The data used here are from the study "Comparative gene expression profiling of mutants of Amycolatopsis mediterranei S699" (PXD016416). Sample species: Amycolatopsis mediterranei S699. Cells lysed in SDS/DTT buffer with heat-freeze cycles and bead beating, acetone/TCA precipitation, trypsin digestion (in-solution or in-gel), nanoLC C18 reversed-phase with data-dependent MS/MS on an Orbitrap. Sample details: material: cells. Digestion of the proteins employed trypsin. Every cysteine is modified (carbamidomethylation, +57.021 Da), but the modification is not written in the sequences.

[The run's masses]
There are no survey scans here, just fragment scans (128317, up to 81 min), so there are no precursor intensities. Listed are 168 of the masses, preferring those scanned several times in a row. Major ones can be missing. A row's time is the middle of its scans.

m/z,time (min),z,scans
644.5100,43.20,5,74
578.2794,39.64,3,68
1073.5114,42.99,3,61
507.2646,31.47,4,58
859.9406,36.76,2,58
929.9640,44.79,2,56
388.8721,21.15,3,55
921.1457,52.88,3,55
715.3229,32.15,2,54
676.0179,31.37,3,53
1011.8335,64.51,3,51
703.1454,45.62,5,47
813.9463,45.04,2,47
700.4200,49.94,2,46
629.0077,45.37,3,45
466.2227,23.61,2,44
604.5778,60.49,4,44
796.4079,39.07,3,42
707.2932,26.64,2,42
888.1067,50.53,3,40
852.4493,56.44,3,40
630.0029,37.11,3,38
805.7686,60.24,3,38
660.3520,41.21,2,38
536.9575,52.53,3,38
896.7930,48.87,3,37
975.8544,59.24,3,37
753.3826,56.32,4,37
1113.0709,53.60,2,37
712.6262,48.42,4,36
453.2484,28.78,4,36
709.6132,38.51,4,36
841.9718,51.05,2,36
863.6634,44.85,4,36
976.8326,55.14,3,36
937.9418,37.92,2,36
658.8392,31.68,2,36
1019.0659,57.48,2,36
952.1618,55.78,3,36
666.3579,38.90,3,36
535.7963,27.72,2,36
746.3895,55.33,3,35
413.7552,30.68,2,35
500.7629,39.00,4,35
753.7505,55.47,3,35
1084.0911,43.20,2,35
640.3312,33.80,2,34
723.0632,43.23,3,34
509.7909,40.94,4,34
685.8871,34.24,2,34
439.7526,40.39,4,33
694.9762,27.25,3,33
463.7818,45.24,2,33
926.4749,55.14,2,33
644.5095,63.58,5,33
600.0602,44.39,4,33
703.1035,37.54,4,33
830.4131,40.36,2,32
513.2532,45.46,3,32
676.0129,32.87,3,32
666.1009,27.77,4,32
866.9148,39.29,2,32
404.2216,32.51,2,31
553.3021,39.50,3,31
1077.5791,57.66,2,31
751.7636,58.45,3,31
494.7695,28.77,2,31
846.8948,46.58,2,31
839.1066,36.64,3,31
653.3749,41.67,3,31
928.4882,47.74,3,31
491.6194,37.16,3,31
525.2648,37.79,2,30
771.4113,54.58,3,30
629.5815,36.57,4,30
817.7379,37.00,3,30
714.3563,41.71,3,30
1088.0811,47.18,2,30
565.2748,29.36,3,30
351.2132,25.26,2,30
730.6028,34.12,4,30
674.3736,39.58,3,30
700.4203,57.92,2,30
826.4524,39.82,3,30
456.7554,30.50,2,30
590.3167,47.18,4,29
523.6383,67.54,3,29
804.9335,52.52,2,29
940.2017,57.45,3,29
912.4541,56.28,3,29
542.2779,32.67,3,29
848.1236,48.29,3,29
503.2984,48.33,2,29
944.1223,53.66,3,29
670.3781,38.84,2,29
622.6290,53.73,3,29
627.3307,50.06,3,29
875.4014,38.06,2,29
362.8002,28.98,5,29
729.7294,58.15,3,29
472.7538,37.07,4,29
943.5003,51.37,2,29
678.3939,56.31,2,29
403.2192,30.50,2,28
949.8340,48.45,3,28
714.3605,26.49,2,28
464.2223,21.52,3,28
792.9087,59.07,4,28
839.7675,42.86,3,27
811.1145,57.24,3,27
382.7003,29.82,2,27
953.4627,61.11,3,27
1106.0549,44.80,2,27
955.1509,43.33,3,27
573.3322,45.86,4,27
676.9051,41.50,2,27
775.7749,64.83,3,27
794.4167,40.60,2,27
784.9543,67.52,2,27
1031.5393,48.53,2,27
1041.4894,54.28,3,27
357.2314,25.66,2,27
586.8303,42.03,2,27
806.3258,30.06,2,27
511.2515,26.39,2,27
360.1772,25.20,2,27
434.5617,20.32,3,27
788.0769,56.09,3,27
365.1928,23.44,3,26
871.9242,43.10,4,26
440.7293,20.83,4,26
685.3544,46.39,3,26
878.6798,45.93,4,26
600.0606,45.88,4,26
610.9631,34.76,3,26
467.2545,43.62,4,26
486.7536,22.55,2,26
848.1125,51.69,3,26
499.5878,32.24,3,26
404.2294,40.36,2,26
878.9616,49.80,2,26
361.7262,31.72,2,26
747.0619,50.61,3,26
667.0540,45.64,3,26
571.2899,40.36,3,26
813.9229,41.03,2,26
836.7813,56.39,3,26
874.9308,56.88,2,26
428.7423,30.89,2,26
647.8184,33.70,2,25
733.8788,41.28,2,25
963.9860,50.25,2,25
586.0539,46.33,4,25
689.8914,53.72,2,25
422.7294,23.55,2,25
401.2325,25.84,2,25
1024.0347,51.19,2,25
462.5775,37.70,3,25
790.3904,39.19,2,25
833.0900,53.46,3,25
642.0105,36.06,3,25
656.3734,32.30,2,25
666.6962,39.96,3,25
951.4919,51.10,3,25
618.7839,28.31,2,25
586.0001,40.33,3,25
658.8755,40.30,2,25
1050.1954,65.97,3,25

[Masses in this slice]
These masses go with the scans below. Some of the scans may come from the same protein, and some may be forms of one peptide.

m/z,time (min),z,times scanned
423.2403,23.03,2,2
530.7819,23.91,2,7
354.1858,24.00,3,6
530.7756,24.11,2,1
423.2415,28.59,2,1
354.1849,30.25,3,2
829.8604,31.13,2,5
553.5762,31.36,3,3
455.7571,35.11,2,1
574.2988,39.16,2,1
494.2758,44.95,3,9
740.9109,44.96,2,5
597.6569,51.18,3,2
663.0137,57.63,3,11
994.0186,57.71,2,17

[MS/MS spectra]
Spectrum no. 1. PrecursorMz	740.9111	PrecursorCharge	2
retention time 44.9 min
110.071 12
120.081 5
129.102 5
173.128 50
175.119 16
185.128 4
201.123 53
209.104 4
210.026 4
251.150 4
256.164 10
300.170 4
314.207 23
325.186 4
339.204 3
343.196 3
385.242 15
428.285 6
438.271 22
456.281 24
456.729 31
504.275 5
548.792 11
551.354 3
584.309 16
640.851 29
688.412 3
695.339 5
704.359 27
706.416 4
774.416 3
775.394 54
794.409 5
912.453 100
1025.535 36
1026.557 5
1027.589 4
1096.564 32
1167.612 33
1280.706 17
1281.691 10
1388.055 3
Labelled peaks: 110.071 imm H | 173.128 a2 | 175.119 y1 | 185.128 internal LA | 201.123 b2 | 209.104 internal HA | 251.150 internal IH | 256.164 internal LAA | 314.207 b3 | 385.242 b4 | 428.285 a5 | 438.271 b5-H2O | 456.281 b5 | 456.729 y8^2+ | 504.275 y4 | 548.792 y10^2+ | 551.354 b6-H2O | 584.309 y11^2+ | 640.851 y12^2+ | 688.412 b7-H2O | 704.359 y6 | 706.416 b7 | 775.394 y7 | 912.453 y8 | 1025.535 y9 | 1096.564 y10 | 1167.612 y11 | 1280.706 y12
Likeliest peptide: TVLAAIHAAESLER (confidence 99%)
From: Phosphate-specific transport system accessory protein PhoU (RAM_46175, A0A9R0UEB2)

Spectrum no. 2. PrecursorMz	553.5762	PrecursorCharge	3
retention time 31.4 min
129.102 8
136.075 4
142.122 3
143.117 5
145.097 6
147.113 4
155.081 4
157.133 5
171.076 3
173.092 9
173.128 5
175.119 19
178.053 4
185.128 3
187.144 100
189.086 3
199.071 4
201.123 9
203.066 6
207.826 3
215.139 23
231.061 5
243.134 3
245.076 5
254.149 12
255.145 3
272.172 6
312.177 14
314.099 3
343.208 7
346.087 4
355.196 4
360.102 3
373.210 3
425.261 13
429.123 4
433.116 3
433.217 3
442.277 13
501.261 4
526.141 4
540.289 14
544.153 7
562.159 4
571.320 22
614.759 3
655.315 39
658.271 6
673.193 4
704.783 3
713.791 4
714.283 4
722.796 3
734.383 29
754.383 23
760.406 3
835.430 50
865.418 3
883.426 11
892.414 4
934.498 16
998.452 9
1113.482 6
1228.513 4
Labelled peaks: 175.119 y1 | 187.144 a2 | 203.066 internal SD | 215.139 b2 | 231.061 internal DD | 243.134 internal LE | 245.076 internal DE | 312.177 y2 | 346.087 internal DDD | 360.102 internal DDE | 425.261 y3 | 433.116 internal SDDD | 540.289 y4 | 614.759 y10^2+ | 655.315 y5 | 658.271 y11^2+ | 713.791 y12-H2O^2+ | 714.283 y12-NH3^2+ | 722.796 y12^2+ | 754.383 y6 | 865.418 y7-H2O | 883.426 y7 | 998.452 y8 | 1113.482 y9 | 1228.513 y10
Likeliest peptide: TLESDDDEVDDIHR (confidence 99%)
From: Phosphate-specific transport system accessory protein PhoU (RAM_46175, A0A9R0UEB2)
Another precursor seems to contribute: ATVTYEVAPR, 2+, precursor 553.80. Ions: 173.092 b2 | 272.172 y2 | 343.208 y3 | 373.210 b4 | 442.277 y4 | 571.320 y5 | 734.383 y6 | 835.430 y7 | 934.498 y8

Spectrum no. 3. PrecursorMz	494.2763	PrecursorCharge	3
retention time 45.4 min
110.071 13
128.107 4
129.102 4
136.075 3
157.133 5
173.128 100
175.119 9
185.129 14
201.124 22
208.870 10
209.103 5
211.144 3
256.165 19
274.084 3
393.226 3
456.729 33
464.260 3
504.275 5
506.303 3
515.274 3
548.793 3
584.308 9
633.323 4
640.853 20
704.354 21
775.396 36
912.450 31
The same neutral mass as scan 1, at another charge. Recurring here: scan 1's y4, y6, y7, y8, y8^2+, y10^2+, y11^2+ and y12^2+.
Labelled peaks: 110.071 imm H | 157.133 internal LA-CO | 173.128 a2 | 175.119 y1 | 185.129 internal LA | 201.124 b2 | 209.103 internal HA | 256.165 internal LAA | 393.226 internal AAIH | 456.729 y8^2+ | 504.275 y4 | 548.793 y10^2+ | 584.308 y11^2+ | 633.323 y5 | 640.853 y12^2+ | 704.354 y6 | 775.396 y7 | 912.450 y8
Likeliest peptide: TVLAAIHAAESLER (confidence 99%)
From: Phosphate-specific transport system accessory protein PhoU (RAM_46175, A0A9R0UEB2)

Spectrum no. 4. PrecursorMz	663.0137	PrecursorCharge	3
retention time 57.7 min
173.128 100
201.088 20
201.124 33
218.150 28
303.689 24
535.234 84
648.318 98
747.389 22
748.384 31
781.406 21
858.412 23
Labelled peaks: 173.128 a2 | 201.088 internal EA | 201.124 b2 | 218.150 y2 | 535.234 y5 | 648.318 y6 | 747.389 y7 | 781.406 b8-H2O | 858.412 y8-NH3
Likeliest peptide: SLLEADLGLAEQVISDDAK (confidence 90%)
From: Phosphate-specific transport system accessory protein PhoU (RAM_46175, A0A9R0UEB2)

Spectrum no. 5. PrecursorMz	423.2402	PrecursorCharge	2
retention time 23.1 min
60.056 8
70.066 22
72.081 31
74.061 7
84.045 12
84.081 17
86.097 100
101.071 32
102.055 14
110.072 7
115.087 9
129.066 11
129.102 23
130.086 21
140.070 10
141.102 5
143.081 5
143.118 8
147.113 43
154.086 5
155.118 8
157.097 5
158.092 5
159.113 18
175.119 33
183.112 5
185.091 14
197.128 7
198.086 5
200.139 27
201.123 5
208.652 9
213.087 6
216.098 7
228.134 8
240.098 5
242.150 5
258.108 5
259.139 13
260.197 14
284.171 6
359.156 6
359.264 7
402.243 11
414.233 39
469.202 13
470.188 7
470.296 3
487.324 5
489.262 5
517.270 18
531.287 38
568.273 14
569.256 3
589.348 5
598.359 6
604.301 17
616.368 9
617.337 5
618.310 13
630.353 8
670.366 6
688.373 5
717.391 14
Labelled peaks: 72.081 imm V | 74.061 imm T | 84.045 imm E-H2O | 84.081 imm K-NH3 | 86.097 imm L/I | 101.071 a1 | 102.055 imm E | 129.102 y1-H2O | 130.086 y1-NH3 | 147.113 y1 | 200.139 internal QV-CO | 213.087 b2-NH3 | 228.134 internal QV | 240.098 internal EQ-H2O | 258.108 internal EQ | 260.197 y2 | 359.156 b3 | 359.264 y3 | 414.233 p-H2O^2+ | 469.202 b4-H2O | 470.188 b4-NH3 | 470.296 y4-NH3 | 487.324 y4 | 568.273 b5-H2O | 569.256 b5-NH3 | 598.359 y5-H2O | 616.368 y5
Likeliest peptide: QTEQVIK (confidence 99%)
From: Phosphate-specific transport system accessory protein PhoU (RAM_46175, A0A9R0UEB2)
Another precursor seems to contribute: GASVEQVR, 2+, precursor 423.23. Ions: 129.066 b2 | 175.119 y1 | 216.098 b3 | 402.243 y3 | 531.287 y4 | 630.353 y5 | 717.391 y6

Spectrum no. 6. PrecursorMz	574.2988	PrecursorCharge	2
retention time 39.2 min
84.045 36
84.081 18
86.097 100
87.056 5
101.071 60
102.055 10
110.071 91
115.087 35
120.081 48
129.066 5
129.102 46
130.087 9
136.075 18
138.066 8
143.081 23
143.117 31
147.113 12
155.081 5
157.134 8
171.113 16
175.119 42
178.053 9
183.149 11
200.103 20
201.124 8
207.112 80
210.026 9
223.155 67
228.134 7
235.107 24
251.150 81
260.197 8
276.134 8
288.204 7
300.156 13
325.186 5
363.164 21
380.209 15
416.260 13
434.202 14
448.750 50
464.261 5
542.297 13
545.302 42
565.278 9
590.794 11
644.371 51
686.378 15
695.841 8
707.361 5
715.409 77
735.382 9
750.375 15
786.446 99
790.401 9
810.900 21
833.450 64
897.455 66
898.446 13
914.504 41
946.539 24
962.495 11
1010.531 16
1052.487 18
Labelled peaks: 86.097 imm L/I | 110.071 imm H | 120.081 imm F | 175.119 y1 | 223.155 a2 | 251.150 b2 | 380.209 b3-H2O | 542.297 p-CH4SO^2+ | 686.378 y6-CH4SO | 750.375 y6 | 833.450 y7-CH4SO | 897.455 y7 | 946.539 y8-CH4SO | 1010.531 y8
Likeliest peptide: HLFTVLM(ox)DR (confidence 99%)
From: Phosphate-specific transport system accessory protein PhoU (RAM_46175, A0A9R0UEB2)
Another precursor seems to contribute: SFQAAVEQLR, 2+, precursor 574.81. Ions: 235.107 b2 | 288.204 y2 | 363.164 b3 | 416.260 y3 | 434.202 b4 | 545.302 y4 | 644.371 y5 | 715.409 y6 | 786.446 y7 | 914.504 y8

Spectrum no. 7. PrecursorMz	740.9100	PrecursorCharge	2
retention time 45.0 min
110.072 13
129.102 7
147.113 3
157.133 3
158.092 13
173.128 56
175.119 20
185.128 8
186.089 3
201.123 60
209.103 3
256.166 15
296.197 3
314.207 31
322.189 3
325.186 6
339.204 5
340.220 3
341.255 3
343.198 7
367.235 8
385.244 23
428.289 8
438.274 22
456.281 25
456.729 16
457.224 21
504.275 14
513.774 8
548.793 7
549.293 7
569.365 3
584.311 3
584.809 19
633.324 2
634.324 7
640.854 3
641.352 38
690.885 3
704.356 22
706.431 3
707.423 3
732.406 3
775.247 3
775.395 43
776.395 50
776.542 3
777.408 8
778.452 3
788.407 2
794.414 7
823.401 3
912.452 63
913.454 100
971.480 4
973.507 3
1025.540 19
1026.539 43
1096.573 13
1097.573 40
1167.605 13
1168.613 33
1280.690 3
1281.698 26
Same neutral mass as scan 3, in a different charge state and at about the same time. The peaks in common include that scan's y5, y6, y7, y8, y8^2+, y10^2+, y11^2+ and y12^2+.
Labelled peaks: 110.072 imm H | 157.133 internal LA-CO | 158.092 y1-NH3 | 173.128 a2 | 175.119 y1 | 185.128 internal LA | 201.123 b2 | 209.103 internal HA | 256.166 internal LAA | 296.197 b3-H2O | 314.207 b3 | 322.189 internal AIH | 367.235 b4-H2O | 385.244 b4 | 428.289 a5 | 438.274 b5-H2O | 456.281 b5 | 456.729 y8^2+ | 504.275 y4 | 548.793 y10^2+ | 549.293 y10^2+ isotope | 569.365 b6 | 584.311 y11^2+ | 633.324 y5 | 640.854 y12^2+ | 704.356 y6 | 706.431 b7 | 775.395 y7 | 912.452 y8 | 1025.540 y9 | 1096.573 y10 | 1167.605 y11 | 1280.690 y12
Likeliest peptide: TVLAAIHAAESLER (confidence 99%)
From: Phosphate-specific transport system accessory protein PhoU (RAM_46175, A0A9R0UEB2)

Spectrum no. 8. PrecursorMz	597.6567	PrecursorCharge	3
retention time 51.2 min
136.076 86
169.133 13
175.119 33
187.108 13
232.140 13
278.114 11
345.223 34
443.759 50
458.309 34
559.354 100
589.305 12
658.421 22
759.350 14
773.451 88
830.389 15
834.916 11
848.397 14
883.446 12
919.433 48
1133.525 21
Labelled peaks: 175.119 y1 | 232.140 y2 | 345.223 y3 | 458.309 y4 | 559.354 y5 | 658.421 y6 | 759.350 b7-H2O | 773.451 y7 | 830.389 b8-H2O | 848.397 b8 | 919.433 b9 | 1133.525 b11
Likeliest peptide: EWPHGVAAAVDVTLLGR (confidence 99%)
From: Phosphate-specific transport system accessory protein PhoU (RAM_46175, A0A9R0UEB2)

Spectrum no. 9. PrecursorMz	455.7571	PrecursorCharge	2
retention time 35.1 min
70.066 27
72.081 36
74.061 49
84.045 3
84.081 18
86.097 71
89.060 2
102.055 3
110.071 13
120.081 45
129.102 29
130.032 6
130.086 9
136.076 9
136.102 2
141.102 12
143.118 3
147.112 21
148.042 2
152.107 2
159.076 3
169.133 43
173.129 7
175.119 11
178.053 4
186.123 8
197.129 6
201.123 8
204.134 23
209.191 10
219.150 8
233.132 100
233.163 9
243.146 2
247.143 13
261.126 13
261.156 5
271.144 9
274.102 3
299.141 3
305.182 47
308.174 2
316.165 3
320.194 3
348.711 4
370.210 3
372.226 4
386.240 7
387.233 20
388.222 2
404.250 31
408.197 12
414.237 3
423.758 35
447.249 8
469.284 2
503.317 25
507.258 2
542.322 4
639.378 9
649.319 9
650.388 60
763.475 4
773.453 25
Labelled peaks: 72.081 imm V | 74.061 imm T | 84.081 imm K-NH3 | 86.097 imm L/I | 120.081 imm F | 129.102 y1-H2O | 130.086 y1-NH3 | 147.112 y1 | 159.076 internal TG | 173.129 internal VT-CO | 186.123 y2-H2O | 197.129 b2-CH4SO | 201.123 internal VT | 204.134 y2 | 219.150 internal FV-CO | 233.132 a2 | 247.143 internal FV | 261.126 b2 | 305.182 y3 | 386.240 y4-H2O | 404.250 y4 | 408.197 b3 | 423.758 p-CH4SO^2+ | 447.249 p-NH3^2+ | 503.317 y5 | 507.258 b4 | 650.388 y6 | 763.475 y7
Likeliest peptide: M(ox)IFVVTGK (confidence 99%)
From: Phosphate-specific transport system accessory protein PhoU (RAM_46175, A0A9R0UEB2)

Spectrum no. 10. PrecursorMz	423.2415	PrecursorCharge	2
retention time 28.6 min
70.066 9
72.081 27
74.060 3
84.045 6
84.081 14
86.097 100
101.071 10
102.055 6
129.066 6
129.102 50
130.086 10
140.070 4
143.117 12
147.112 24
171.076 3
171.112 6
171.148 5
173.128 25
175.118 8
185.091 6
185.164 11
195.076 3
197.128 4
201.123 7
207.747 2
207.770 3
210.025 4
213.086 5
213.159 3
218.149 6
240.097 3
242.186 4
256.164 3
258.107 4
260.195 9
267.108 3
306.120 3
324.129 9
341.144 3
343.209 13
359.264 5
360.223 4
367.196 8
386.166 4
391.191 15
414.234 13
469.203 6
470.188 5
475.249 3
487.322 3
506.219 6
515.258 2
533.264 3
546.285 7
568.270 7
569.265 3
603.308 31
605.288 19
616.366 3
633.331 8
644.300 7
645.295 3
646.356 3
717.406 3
The same precursor as scan 5, but 6 min later. Shared peaks include scan 5's y1, y2, y3, y4 and y5.
Labelled peaks: 72.081 imm V | 74.060 imm T | 84.045 imm E-H2O | 84.081 imm K-NH3 | 86.097 imm L/I | 101.071 a1 | 102.055 imm E | 129.102 y1-H2O | 130.086 y1-NH3 | 147.112 y1 | 213.086 b2-NH3 | 242.186 y2-H2O | 260.195 y2 | 341.144 b3-H2O | 359.264 y3 | 414.234 p-H2O^2+ | 469.203 b4-H2O | 470.188 b4-NH3 | 487.322 y4 | 568.270 b5-H2O | 616.366 y5 | 717.406 y6
Likeliest peptide: QTEQVIK (confidence 99%)
From: Phosphate-specific transport system accessory protein PhoU (RAM_46175, A0A9R0UEB2)
Another precursor seems to contribute: AGLGADAAAK, 2+, precursor 422.73. Ions: 129.066 b2 | 218.149 y2 | 360.223 y4 | 475.249 y5 | 546.285 y6 | 603.308 y7

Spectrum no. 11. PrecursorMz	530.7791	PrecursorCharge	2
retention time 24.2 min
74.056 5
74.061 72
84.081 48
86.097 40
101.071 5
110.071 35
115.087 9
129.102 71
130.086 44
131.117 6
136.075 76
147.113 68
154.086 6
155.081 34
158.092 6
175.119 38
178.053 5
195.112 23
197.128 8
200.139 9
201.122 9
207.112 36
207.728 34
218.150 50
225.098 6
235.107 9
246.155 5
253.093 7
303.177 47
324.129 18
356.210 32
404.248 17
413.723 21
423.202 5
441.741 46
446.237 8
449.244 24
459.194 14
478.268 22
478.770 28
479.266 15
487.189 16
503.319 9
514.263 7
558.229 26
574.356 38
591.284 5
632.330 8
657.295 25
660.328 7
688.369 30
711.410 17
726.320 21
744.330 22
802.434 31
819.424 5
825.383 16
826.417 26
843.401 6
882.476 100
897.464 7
Labelled peaks: 84.081 imm K-NH3 | 110.071 imm H | 129.102 y1-H2O | 130.086 y1-NH3 | 136.075 imm Y | 147.113 y1 | 200.139 y2-H2O | 201.122 y2-NH3 | 207.112 a2 | 218.150 y2 | 225.098 internal DH-CO | 235.107 b2 | 253.093 internal DH | 324.129 internal ADH | 356.210 y7^2+ | 404.248 y4 | 413.723 y8^2+ | 449.244 y9^2+ | 459.194 a4 | 487.189 b4 | 503.319 y5 | 558.229 b5 | 574.356 y6 | 657.295 b6 | 711.410 y7 | 726.320 b7-H2O | 744.330 b7 | 825.383 b8-H2O | 843.401 b8 | 897.464 y9
Likeliest peptide: YADHAVSVAK (confidence 90%)
From: Phosphate-specific transport system accessory protein PhoU (RAM_46175, A0A9R0UEB2)

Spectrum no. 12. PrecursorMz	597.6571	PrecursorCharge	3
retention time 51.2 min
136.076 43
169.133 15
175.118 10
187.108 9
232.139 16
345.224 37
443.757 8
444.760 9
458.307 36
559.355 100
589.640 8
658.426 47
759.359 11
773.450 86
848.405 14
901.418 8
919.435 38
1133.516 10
Same precursor as scan 8 and at about the same time. Recurring here: that scan's b9, y1, y2, y3, y4, y5, y6 and y7.
Labelled peaks: 175.118 y1 | 232.139 y2 | 345.224 y3 | 458.307 y4 | 559.355 y5 | 658.426 y6 | 759.359 b7-H2O | 773.450 y7 | 848.405 b8 | 901.418 b9-H2O | 919.435 b9
Likeliest peptide: EWPHGVAAAVDVTLLGR (confidence 99%)
From: Phosphate-specific transport system accessory protein PhoU (RAM_46175, A0A9R0UEB2)

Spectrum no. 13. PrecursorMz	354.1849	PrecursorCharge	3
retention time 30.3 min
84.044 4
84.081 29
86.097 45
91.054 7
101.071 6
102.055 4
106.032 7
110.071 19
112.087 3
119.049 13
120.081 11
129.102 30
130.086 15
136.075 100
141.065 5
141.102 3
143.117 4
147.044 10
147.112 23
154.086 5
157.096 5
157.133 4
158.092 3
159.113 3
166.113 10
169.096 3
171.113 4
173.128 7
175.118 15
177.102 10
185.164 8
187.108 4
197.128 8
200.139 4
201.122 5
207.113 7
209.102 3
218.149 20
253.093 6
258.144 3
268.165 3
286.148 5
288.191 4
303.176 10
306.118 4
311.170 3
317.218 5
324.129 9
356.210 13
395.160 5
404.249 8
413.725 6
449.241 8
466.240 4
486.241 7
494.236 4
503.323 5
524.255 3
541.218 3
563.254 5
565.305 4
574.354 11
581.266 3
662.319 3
The same neutral mass as scan 11, in a different charge state, but 6 min later. Recurring here: that scan's y1, y2, y4, y5, y6, y7^2+, y8^2+ and y9^2+.
Labelled peaks: 84.081 imm K-NH3 | 110.071 imm H | 129.102 y1-H2O | 130.086 y1-NH3 | 136.075 imm Y | 143.117 internal AV-CO | 147.112 y1 | 159.113 y3^2+ | 169.096 internal VS-H2O | 171.113 internal AV | 187.108 internal VS | 200.139 y2-H2O | 201.122 y2-NH3 | 207.113 a2 | 209.102 internal HA | 218.149 y2 | 253.093 internal DH | 258.144 internal AVS | 317.218 y3 | 324.129 internal ADH | 356.210 y7^2+ | 404.249 y4 | 413.725 y8^2+ | 449.241 y9^2+ | 503.323 y5 | 574.354 y6
Likeliest peptide: YADHAVSVAK (confidence 99%)
From: Phosphate-specific transport system accessory protein PhoU (RAM_46175, A0A9R0UEB2)

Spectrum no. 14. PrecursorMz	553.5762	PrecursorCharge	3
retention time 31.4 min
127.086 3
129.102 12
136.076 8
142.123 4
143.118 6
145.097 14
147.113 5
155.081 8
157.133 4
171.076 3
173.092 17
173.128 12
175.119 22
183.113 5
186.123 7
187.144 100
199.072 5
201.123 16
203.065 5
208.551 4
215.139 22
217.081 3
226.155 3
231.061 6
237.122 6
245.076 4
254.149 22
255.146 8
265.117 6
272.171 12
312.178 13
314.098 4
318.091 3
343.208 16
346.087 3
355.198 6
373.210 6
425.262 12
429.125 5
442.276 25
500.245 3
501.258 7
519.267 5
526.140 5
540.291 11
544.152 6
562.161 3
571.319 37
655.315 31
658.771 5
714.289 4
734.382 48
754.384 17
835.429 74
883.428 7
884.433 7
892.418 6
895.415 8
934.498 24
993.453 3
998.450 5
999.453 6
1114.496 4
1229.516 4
The same precursor as scan 2 and at about the same time. Shared peaks include scan 2's y1, y2, y3, y4, y5, y6, y7 and y8.
Labelled peaks: 175.119 y1 | 187.144 a2 | 215.139 b2 | 312.178 y2 | 318.091 internal SDD | 346.087 internal DDD | 425.262 y3 | 540.291 y4 | 655.315 y5 | 754.384 y6 | 883.428 y7 | 884.433 y7 isotope | 998.450 y8
Likeliest peptide: TLESDDDEVDDIHR (confidence 99%)
From: Phosphate-specific transport system accessory protein PhoU (RAM_46175, A0A9R0UEB2)
Another precursor seems to contribute: ATVTYEVAPR, 2+, precursor 553.80. Ions: 173.092 b2 | 272.171 y2 | 343.208 y3 | 373.210 b4 | 442.276 y4 | 571.319 y5 | 734.382 y6 | 835.429 y7 | 934.498 y8

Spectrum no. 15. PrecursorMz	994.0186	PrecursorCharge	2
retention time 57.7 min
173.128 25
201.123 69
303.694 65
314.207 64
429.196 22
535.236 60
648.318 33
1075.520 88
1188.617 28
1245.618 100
Same neutral mass as scan 4, at another charge and at about the same time. Recurring here: that scan's b2, y5 and y6.
Labelled peaks: 173.128 a2 | 201.123 b2 | 314.207 b3 | 429.196 internal LEAD | 535.236 y5 | 648.318 y6 | 1075.520 y10 | 1188.617 y11 | 1245.618 y12
Likeliest peptide: SLLEADLGLAEQVISDDAK (confidence 90%)
From: Phosphate-specific transport system accessory protein PhoU (RAM_46175, A0A9R0UEB2)

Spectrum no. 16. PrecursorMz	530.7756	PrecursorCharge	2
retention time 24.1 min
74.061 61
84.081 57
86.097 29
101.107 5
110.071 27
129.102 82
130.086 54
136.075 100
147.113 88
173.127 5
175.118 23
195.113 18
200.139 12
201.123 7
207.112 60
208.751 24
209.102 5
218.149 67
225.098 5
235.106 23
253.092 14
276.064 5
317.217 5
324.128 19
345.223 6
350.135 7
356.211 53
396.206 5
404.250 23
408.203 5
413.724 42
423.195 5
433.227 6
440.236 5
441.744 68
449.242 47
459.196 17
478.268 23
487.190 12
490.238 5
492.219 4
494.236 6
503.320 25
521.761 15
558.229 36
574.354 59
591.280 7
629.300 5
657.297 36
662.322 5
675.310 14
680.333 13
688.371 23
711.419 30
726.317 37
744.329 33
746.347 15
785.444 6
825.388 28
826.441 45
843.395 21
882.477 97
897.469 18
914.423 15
The same neutral mass as scan 13, in a different charge state, but 6 min earlier. Recurring here: scan 13's y2, y3, y4, y5, y6, y7^2+, y8^2+ and y9^2+.
Labelled peaks: 84.081 imm K-NH3 | 101.107 imm K | 110.071 imm H | 129.102 y1-H2O | 130.086 y1-NH3 | 136.075 imm Y | 147.113 y1 | 200.139 y2-H2O | 201.123 y2-NH3 | 207.112 a2 | 209.102 internal HA | 218.149 y2 | 225.098 internal DH-CO | 235.106 b2 | 253.092 internal DH | 317.217 y3 | 324.128 internal ADH | 350.135 b3 | 356.211 y7^2+ | 404.250 y4 | 413.724 y8^2+ | 423.195 internal DHAV | 440.236 y9-H2O^2+ | 449.242 y9^2+ | 459.196 a4 | 487.190 b4 | 503.320 y5 | 521.761 p-H2O^2+ | 558.229 b5 | 574.354 y6 | 629.300 a6 | 657.297 b6 | 711.419 y7 | 726.317 b7-H2O | 744.329 b7 | 825.388 b8-H2O | 826.441 y8 | 843.395 b8 | 897.469 y9 | 914.423 b9
Likeliest peptide: YADHAVSVAK (confidence 99%)
From: Phosphate-specific transport system accessory protein PhoU (RAM_46175, A0A9R0UEB2)

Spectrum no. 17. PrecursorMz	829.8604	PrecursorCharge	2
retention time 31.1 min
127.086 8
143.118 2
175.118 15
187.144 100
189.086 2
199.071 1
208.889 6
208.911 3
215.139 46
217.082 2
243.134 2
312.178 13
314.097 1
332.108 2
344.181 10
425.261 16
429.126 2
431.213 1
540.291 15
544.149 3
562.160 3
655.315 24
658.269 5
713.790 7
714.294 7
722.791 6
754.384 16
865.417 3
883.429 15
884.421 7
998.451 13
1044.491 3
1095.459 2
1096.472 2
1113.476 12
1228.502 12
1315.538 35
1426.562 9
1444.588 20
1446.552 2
The same neutral mass as scan 2, at another charge and at about the same time. The peaks in common include scan 2's y5, y6, y7, y8, y9, y10, y11^2+ and y12^2+.
Labelled peaks: 175.118 y1 | 187.144 a2 | 189.086 internal ES-CO | 199.071 internal ES-H2O | 215.139 b2 | 217.082 internal ES | 243.134 internal LE | 312.178 y2 | 314.097 internal ESD-H2O | 332.108 internal ESD | 344.181 b3 | 425.261 y3 | 431.213 b4 | 540.291 y4 | 655.315 y5 | 658.269 y11^2+ | 713.790 y12-H2O^2+ | 714.294 y12-H2O^2+ isotope | 722.791 y12^2+ | 754.384 y6 | 865.417 y7-H2O | 883.429 y7 | 998.451 y8 | 1095.459 y9-H2O | 1096.472 y9-H2O isotope | 1113.476 y9 | 1228.502 y10 | 1315.538 y11 | 1426.562 y12-H2O | 1444.588 y12
Likeliest peptide: TLESDDDEVDDIHR (confidence 99%)
From: Phosphate-specific transport system accessory protein PhoU (RAM_46175, A0A9R0UEB2)

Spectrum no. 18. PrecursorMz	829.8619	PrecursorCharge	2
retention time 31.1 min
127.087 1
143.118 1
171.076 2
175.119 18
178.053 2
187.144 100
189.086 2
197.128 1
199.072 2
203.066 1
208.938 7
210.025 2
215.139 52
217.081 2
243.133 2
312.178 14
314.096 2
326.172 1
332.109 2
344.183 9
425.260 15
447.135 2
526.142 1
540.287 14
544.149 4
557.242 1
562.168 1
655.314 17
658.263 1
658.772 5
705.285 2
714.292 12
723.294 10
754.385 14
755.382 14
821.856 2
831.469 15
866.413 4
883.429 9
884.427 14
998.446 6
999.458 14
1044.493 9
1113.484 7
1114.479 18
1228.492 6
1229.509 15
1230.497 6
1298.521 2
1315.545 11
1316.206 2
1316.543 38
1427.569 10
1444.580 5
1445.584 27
Same neutral mass as scan 2, at another charge and at about the same time. The peaks in common include scan 2's y4, y5, y6, y7, y8, y9, y10 and y11^2+.
Labelled peaks: 175.119 y1 | 187.144 a2 | 189.086 internal ES-CO | 197.128 b2-H2O | 199.072 internal ES-H2O | 203.066 internal SD | 215.139 b2 | 217.081 internal ES | 243.133 internal LE | 312.178 y2 | 314.096 internal ESD-H2O | 326.172 b3-H2O | 332.109 internal ESD | 344.183 b3 | 425.260 y3 | 447.135 internal ESDD | 540.287 y4 | 557.242 y9^2+ | 655.314 y5 | 658.263 y11^2+ | 714.292 y12-NH3^2+ | 754.385 y6 | 866.413 y7-NH3 | 883.429 y7 | 998.446 y8 | 1113.484 y9 | 1228.492 y10 | 1298.521 y11-NH3 | 1315.545 y11 | 1427.569 y12-NH3 | 1444.580 y12
Likeliest peptide: TLESDDDEVDDIHR (confidence 99%)
From: Phosphate-specific transport system accessory protein PhoU (RAM_46175, A0A9R0UEB2)

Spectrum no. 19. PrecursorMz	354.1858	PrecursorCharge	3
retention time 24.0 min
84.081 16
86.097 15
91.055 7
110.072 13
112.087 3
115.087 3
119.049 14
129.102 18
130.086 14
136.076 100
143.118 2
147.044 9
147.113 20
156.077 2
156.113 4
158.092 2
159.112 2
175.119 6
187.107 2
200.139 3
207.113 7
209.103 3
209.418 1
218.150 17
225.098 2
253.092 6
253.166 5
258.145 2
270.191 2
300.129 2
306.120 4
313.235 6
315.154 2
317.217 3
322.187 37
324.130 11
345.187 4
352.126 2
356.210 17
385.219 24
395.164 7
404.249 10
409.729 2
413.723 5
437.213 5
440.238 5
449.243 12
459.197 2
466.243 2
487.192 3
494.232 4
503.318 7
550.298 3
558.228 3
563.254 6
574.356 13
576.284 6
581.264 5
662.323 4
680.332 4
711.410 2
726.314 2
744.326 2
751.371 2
The same neutral mass as scan 16, in a different charge state and at about the same time. Shared peaks include scan 16's y3, y4, y5, y6, y7, y7^2+, y8^2+ and y9^2+.
Labelled peaks: 84.081 imm K-NH3 | 110.072 imm H | 129.102 y1-H2O | 130.086 y1-NH3 | 136.076 imm Y | 147.113 y1 | 159.112 y3^2+ | 187.107 internal VS | 200.139 y2-H2O | 207.113 a2 | 209.103 internal HA | 218.150 y2 | 225.098 internal DH-CO | 253.092 internal DH | 258.145 internal AVS | 317.217 y3 | 324.130 internal ADH | 356.210 y7^2+ | 395.164 internal ADHA | 404.249 y4 | 413.723 y8^2+ | 440.238 y9-H2O^2+ | 449.243 y9^2+ | 459.197 a4 | 487.192 b4 | 503.318 y5 | 558.228 b5 | 574.356 y6 | 711.410 y7 | 726.314 b7-H2O | 744.326 b7
Likeliest peptide: YADHAVSVAK (confidence 99%)
From: Phosphate-specific transport system accessory protein PhoU (RAM_46175, A0A9R0UEB2)

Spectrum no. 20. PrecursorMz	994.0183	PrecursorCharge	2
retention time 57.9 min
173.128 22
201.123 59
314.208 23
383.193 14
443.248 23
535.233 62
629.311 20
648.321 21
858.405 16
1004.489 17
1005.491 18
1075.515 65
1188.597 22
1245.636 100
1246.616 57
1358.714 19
Same precursor as scan 15 and at about the same time. Shared peaks include scan 15's b2, b3, y5, y6, y10, y11 and y12.
Labelled peaks: 173.128 a2 | 201.123 b2 | 314.208 b3 | 443.248 b4 | 535.233 y5 | 629.311 b6 | 648.321 y6 | 858.405 y8-NH3 | 1004.489 y9 | 1005.491 y9 isotope | 1075.515 y10 | 1188.597 y11 | 1245.636 y12 | 1358.714 y13
Likeliest peptide: SLLEADLGLAEQVISDDAK (confidence 99%)
From: Phosphate-specific transport system accessory protein PhoU (RAM_46175, A0A9R0UEB2)

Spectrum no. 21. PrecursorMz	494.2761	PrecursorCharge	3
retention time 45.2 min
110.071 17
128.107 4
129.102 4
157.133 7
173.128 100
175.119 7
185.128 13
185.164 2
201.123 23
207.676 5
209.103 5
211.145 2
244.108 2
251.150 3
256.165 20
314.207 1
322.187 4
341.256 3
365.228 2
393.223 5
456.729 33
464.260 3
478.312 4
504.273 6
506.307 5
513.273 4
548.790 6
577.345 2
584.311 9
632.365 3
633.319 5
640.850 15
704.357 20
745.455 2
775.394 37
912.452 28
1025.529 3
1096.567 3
The same precursor as scan 3 and at about the same time. Recurring here: that scan's y5, y6, y7, y8, y8^2+, y10^2+, y11^2+ and y12^2+.
Labelled peaks: 110.071 imm H | 157.133 internal LA-CO | 173.128 a2 | 175.119 y1 | 185.128 internal LA | 201.123 b2 | 209.103 internal HA | 251.150 internal IH | 256.165 internal LAA | 314.207 b3 | 322.187 internal AIH | 393.223 internal AAIH | 456.729 y8^2+ | 504.273 y4 | 513.273 y9^2+ | 548.790 y10^2+ | 584.311 y11^2+ | 633.319 y5 | 640.850 y12^2+ | 704.357 y6 | 775.394 y7 | 912.452 y8 | 1025.529 y9 | 1096.567 y10
Likeliest peptide: TVLAAIHAAESLER (confidence 99%)
From: Phosphate-specific transport system accessory protein PhoU (RAM_46175, A0A9R0UEB2)

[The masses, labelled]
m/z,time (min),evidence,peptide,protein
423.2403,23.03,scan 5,QTEQVIK,Phosphate-specific transport system accessory protein PhoU (A0A9R0UEB2)
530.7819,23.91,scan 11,YADHAVSVAK,Phosphate-specific transport system accessory protein PhoU (A0A9R0UEB2)
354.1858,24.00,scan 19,YADHAVSVAK,Phosphate-specific transport system accessory protein PhoU (A0A9R0UEB2)
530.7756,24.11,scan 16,YADHAVSVAK,Phosphate-specific transport system accessory protein PhoU (A0A9R0UEB2)
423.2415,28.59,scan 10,QTEQVIK,Phosphate-specific transport system accessory protein PhoU (A0A9R0UEB2)
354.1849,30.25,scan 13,YADHAVSVAK,Phosphate-specific transport system accessory protein PhoU (A0A9R0UEB2)
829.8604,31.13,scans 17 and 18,TLESDDDEVDDIHR,Phosphate-specific transport system accessory protein PhoU (A0A9R0UEB2)
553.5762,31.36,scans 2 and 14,TLESDDDEVDDIHR,Phosphate-specific transport system accessory protein PhoU (A0A9R0UEB2)
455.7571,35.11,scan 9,M(ox)IFVVTGK,Phosphate-specific transport system accessory protein PhoU (A0A9R0UEB2)
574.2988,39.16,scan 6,HLFTVLM(ox)DR,Phosphate-specific transport system accessory protein PhoU (A0A9R0UEB2)
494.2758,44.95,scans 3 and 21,TVLAAIHAAESLER,Phosphate-specific transport system accessory protein PhoU (A0A9R0UEB2)
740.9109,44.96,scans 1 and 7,TVLAAIHAAESLER,Phosphate-specific transport system accessory protein PhoU (A0A9R0UEB2)
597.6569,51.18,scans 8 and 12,EWPHGVAAAVDVTLLGR,Phosphate-specific transport system accessory protein PhoU (A0A9R0UEB2)
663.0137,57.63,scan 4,SLLEADLGLAEQVISDDAK,Phosphate-specific transport system accessory protein PhoU (A0A9R0UEB2)
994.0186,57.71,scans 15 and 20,SLLEADLGLAEQVISDDAK,Phosphate-specific transport system accessory protein PhoU (A0A9R0UEB2)

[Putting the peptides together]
- Scans 1, 2, 3, 4, 5, 6, 7, 8, 9, 10, 11, 12, 13, 14, 15, 16, 17, 18, 19, 20 and 21: 8 peptides of Phosphate-specific transport system accessory protein PhoU (RAM_46175, A0A9R0UEB2). These scans cover residues 33-51, 79-92, 134-140, 149-188, 193-202 and 204-211 of its 221 residues.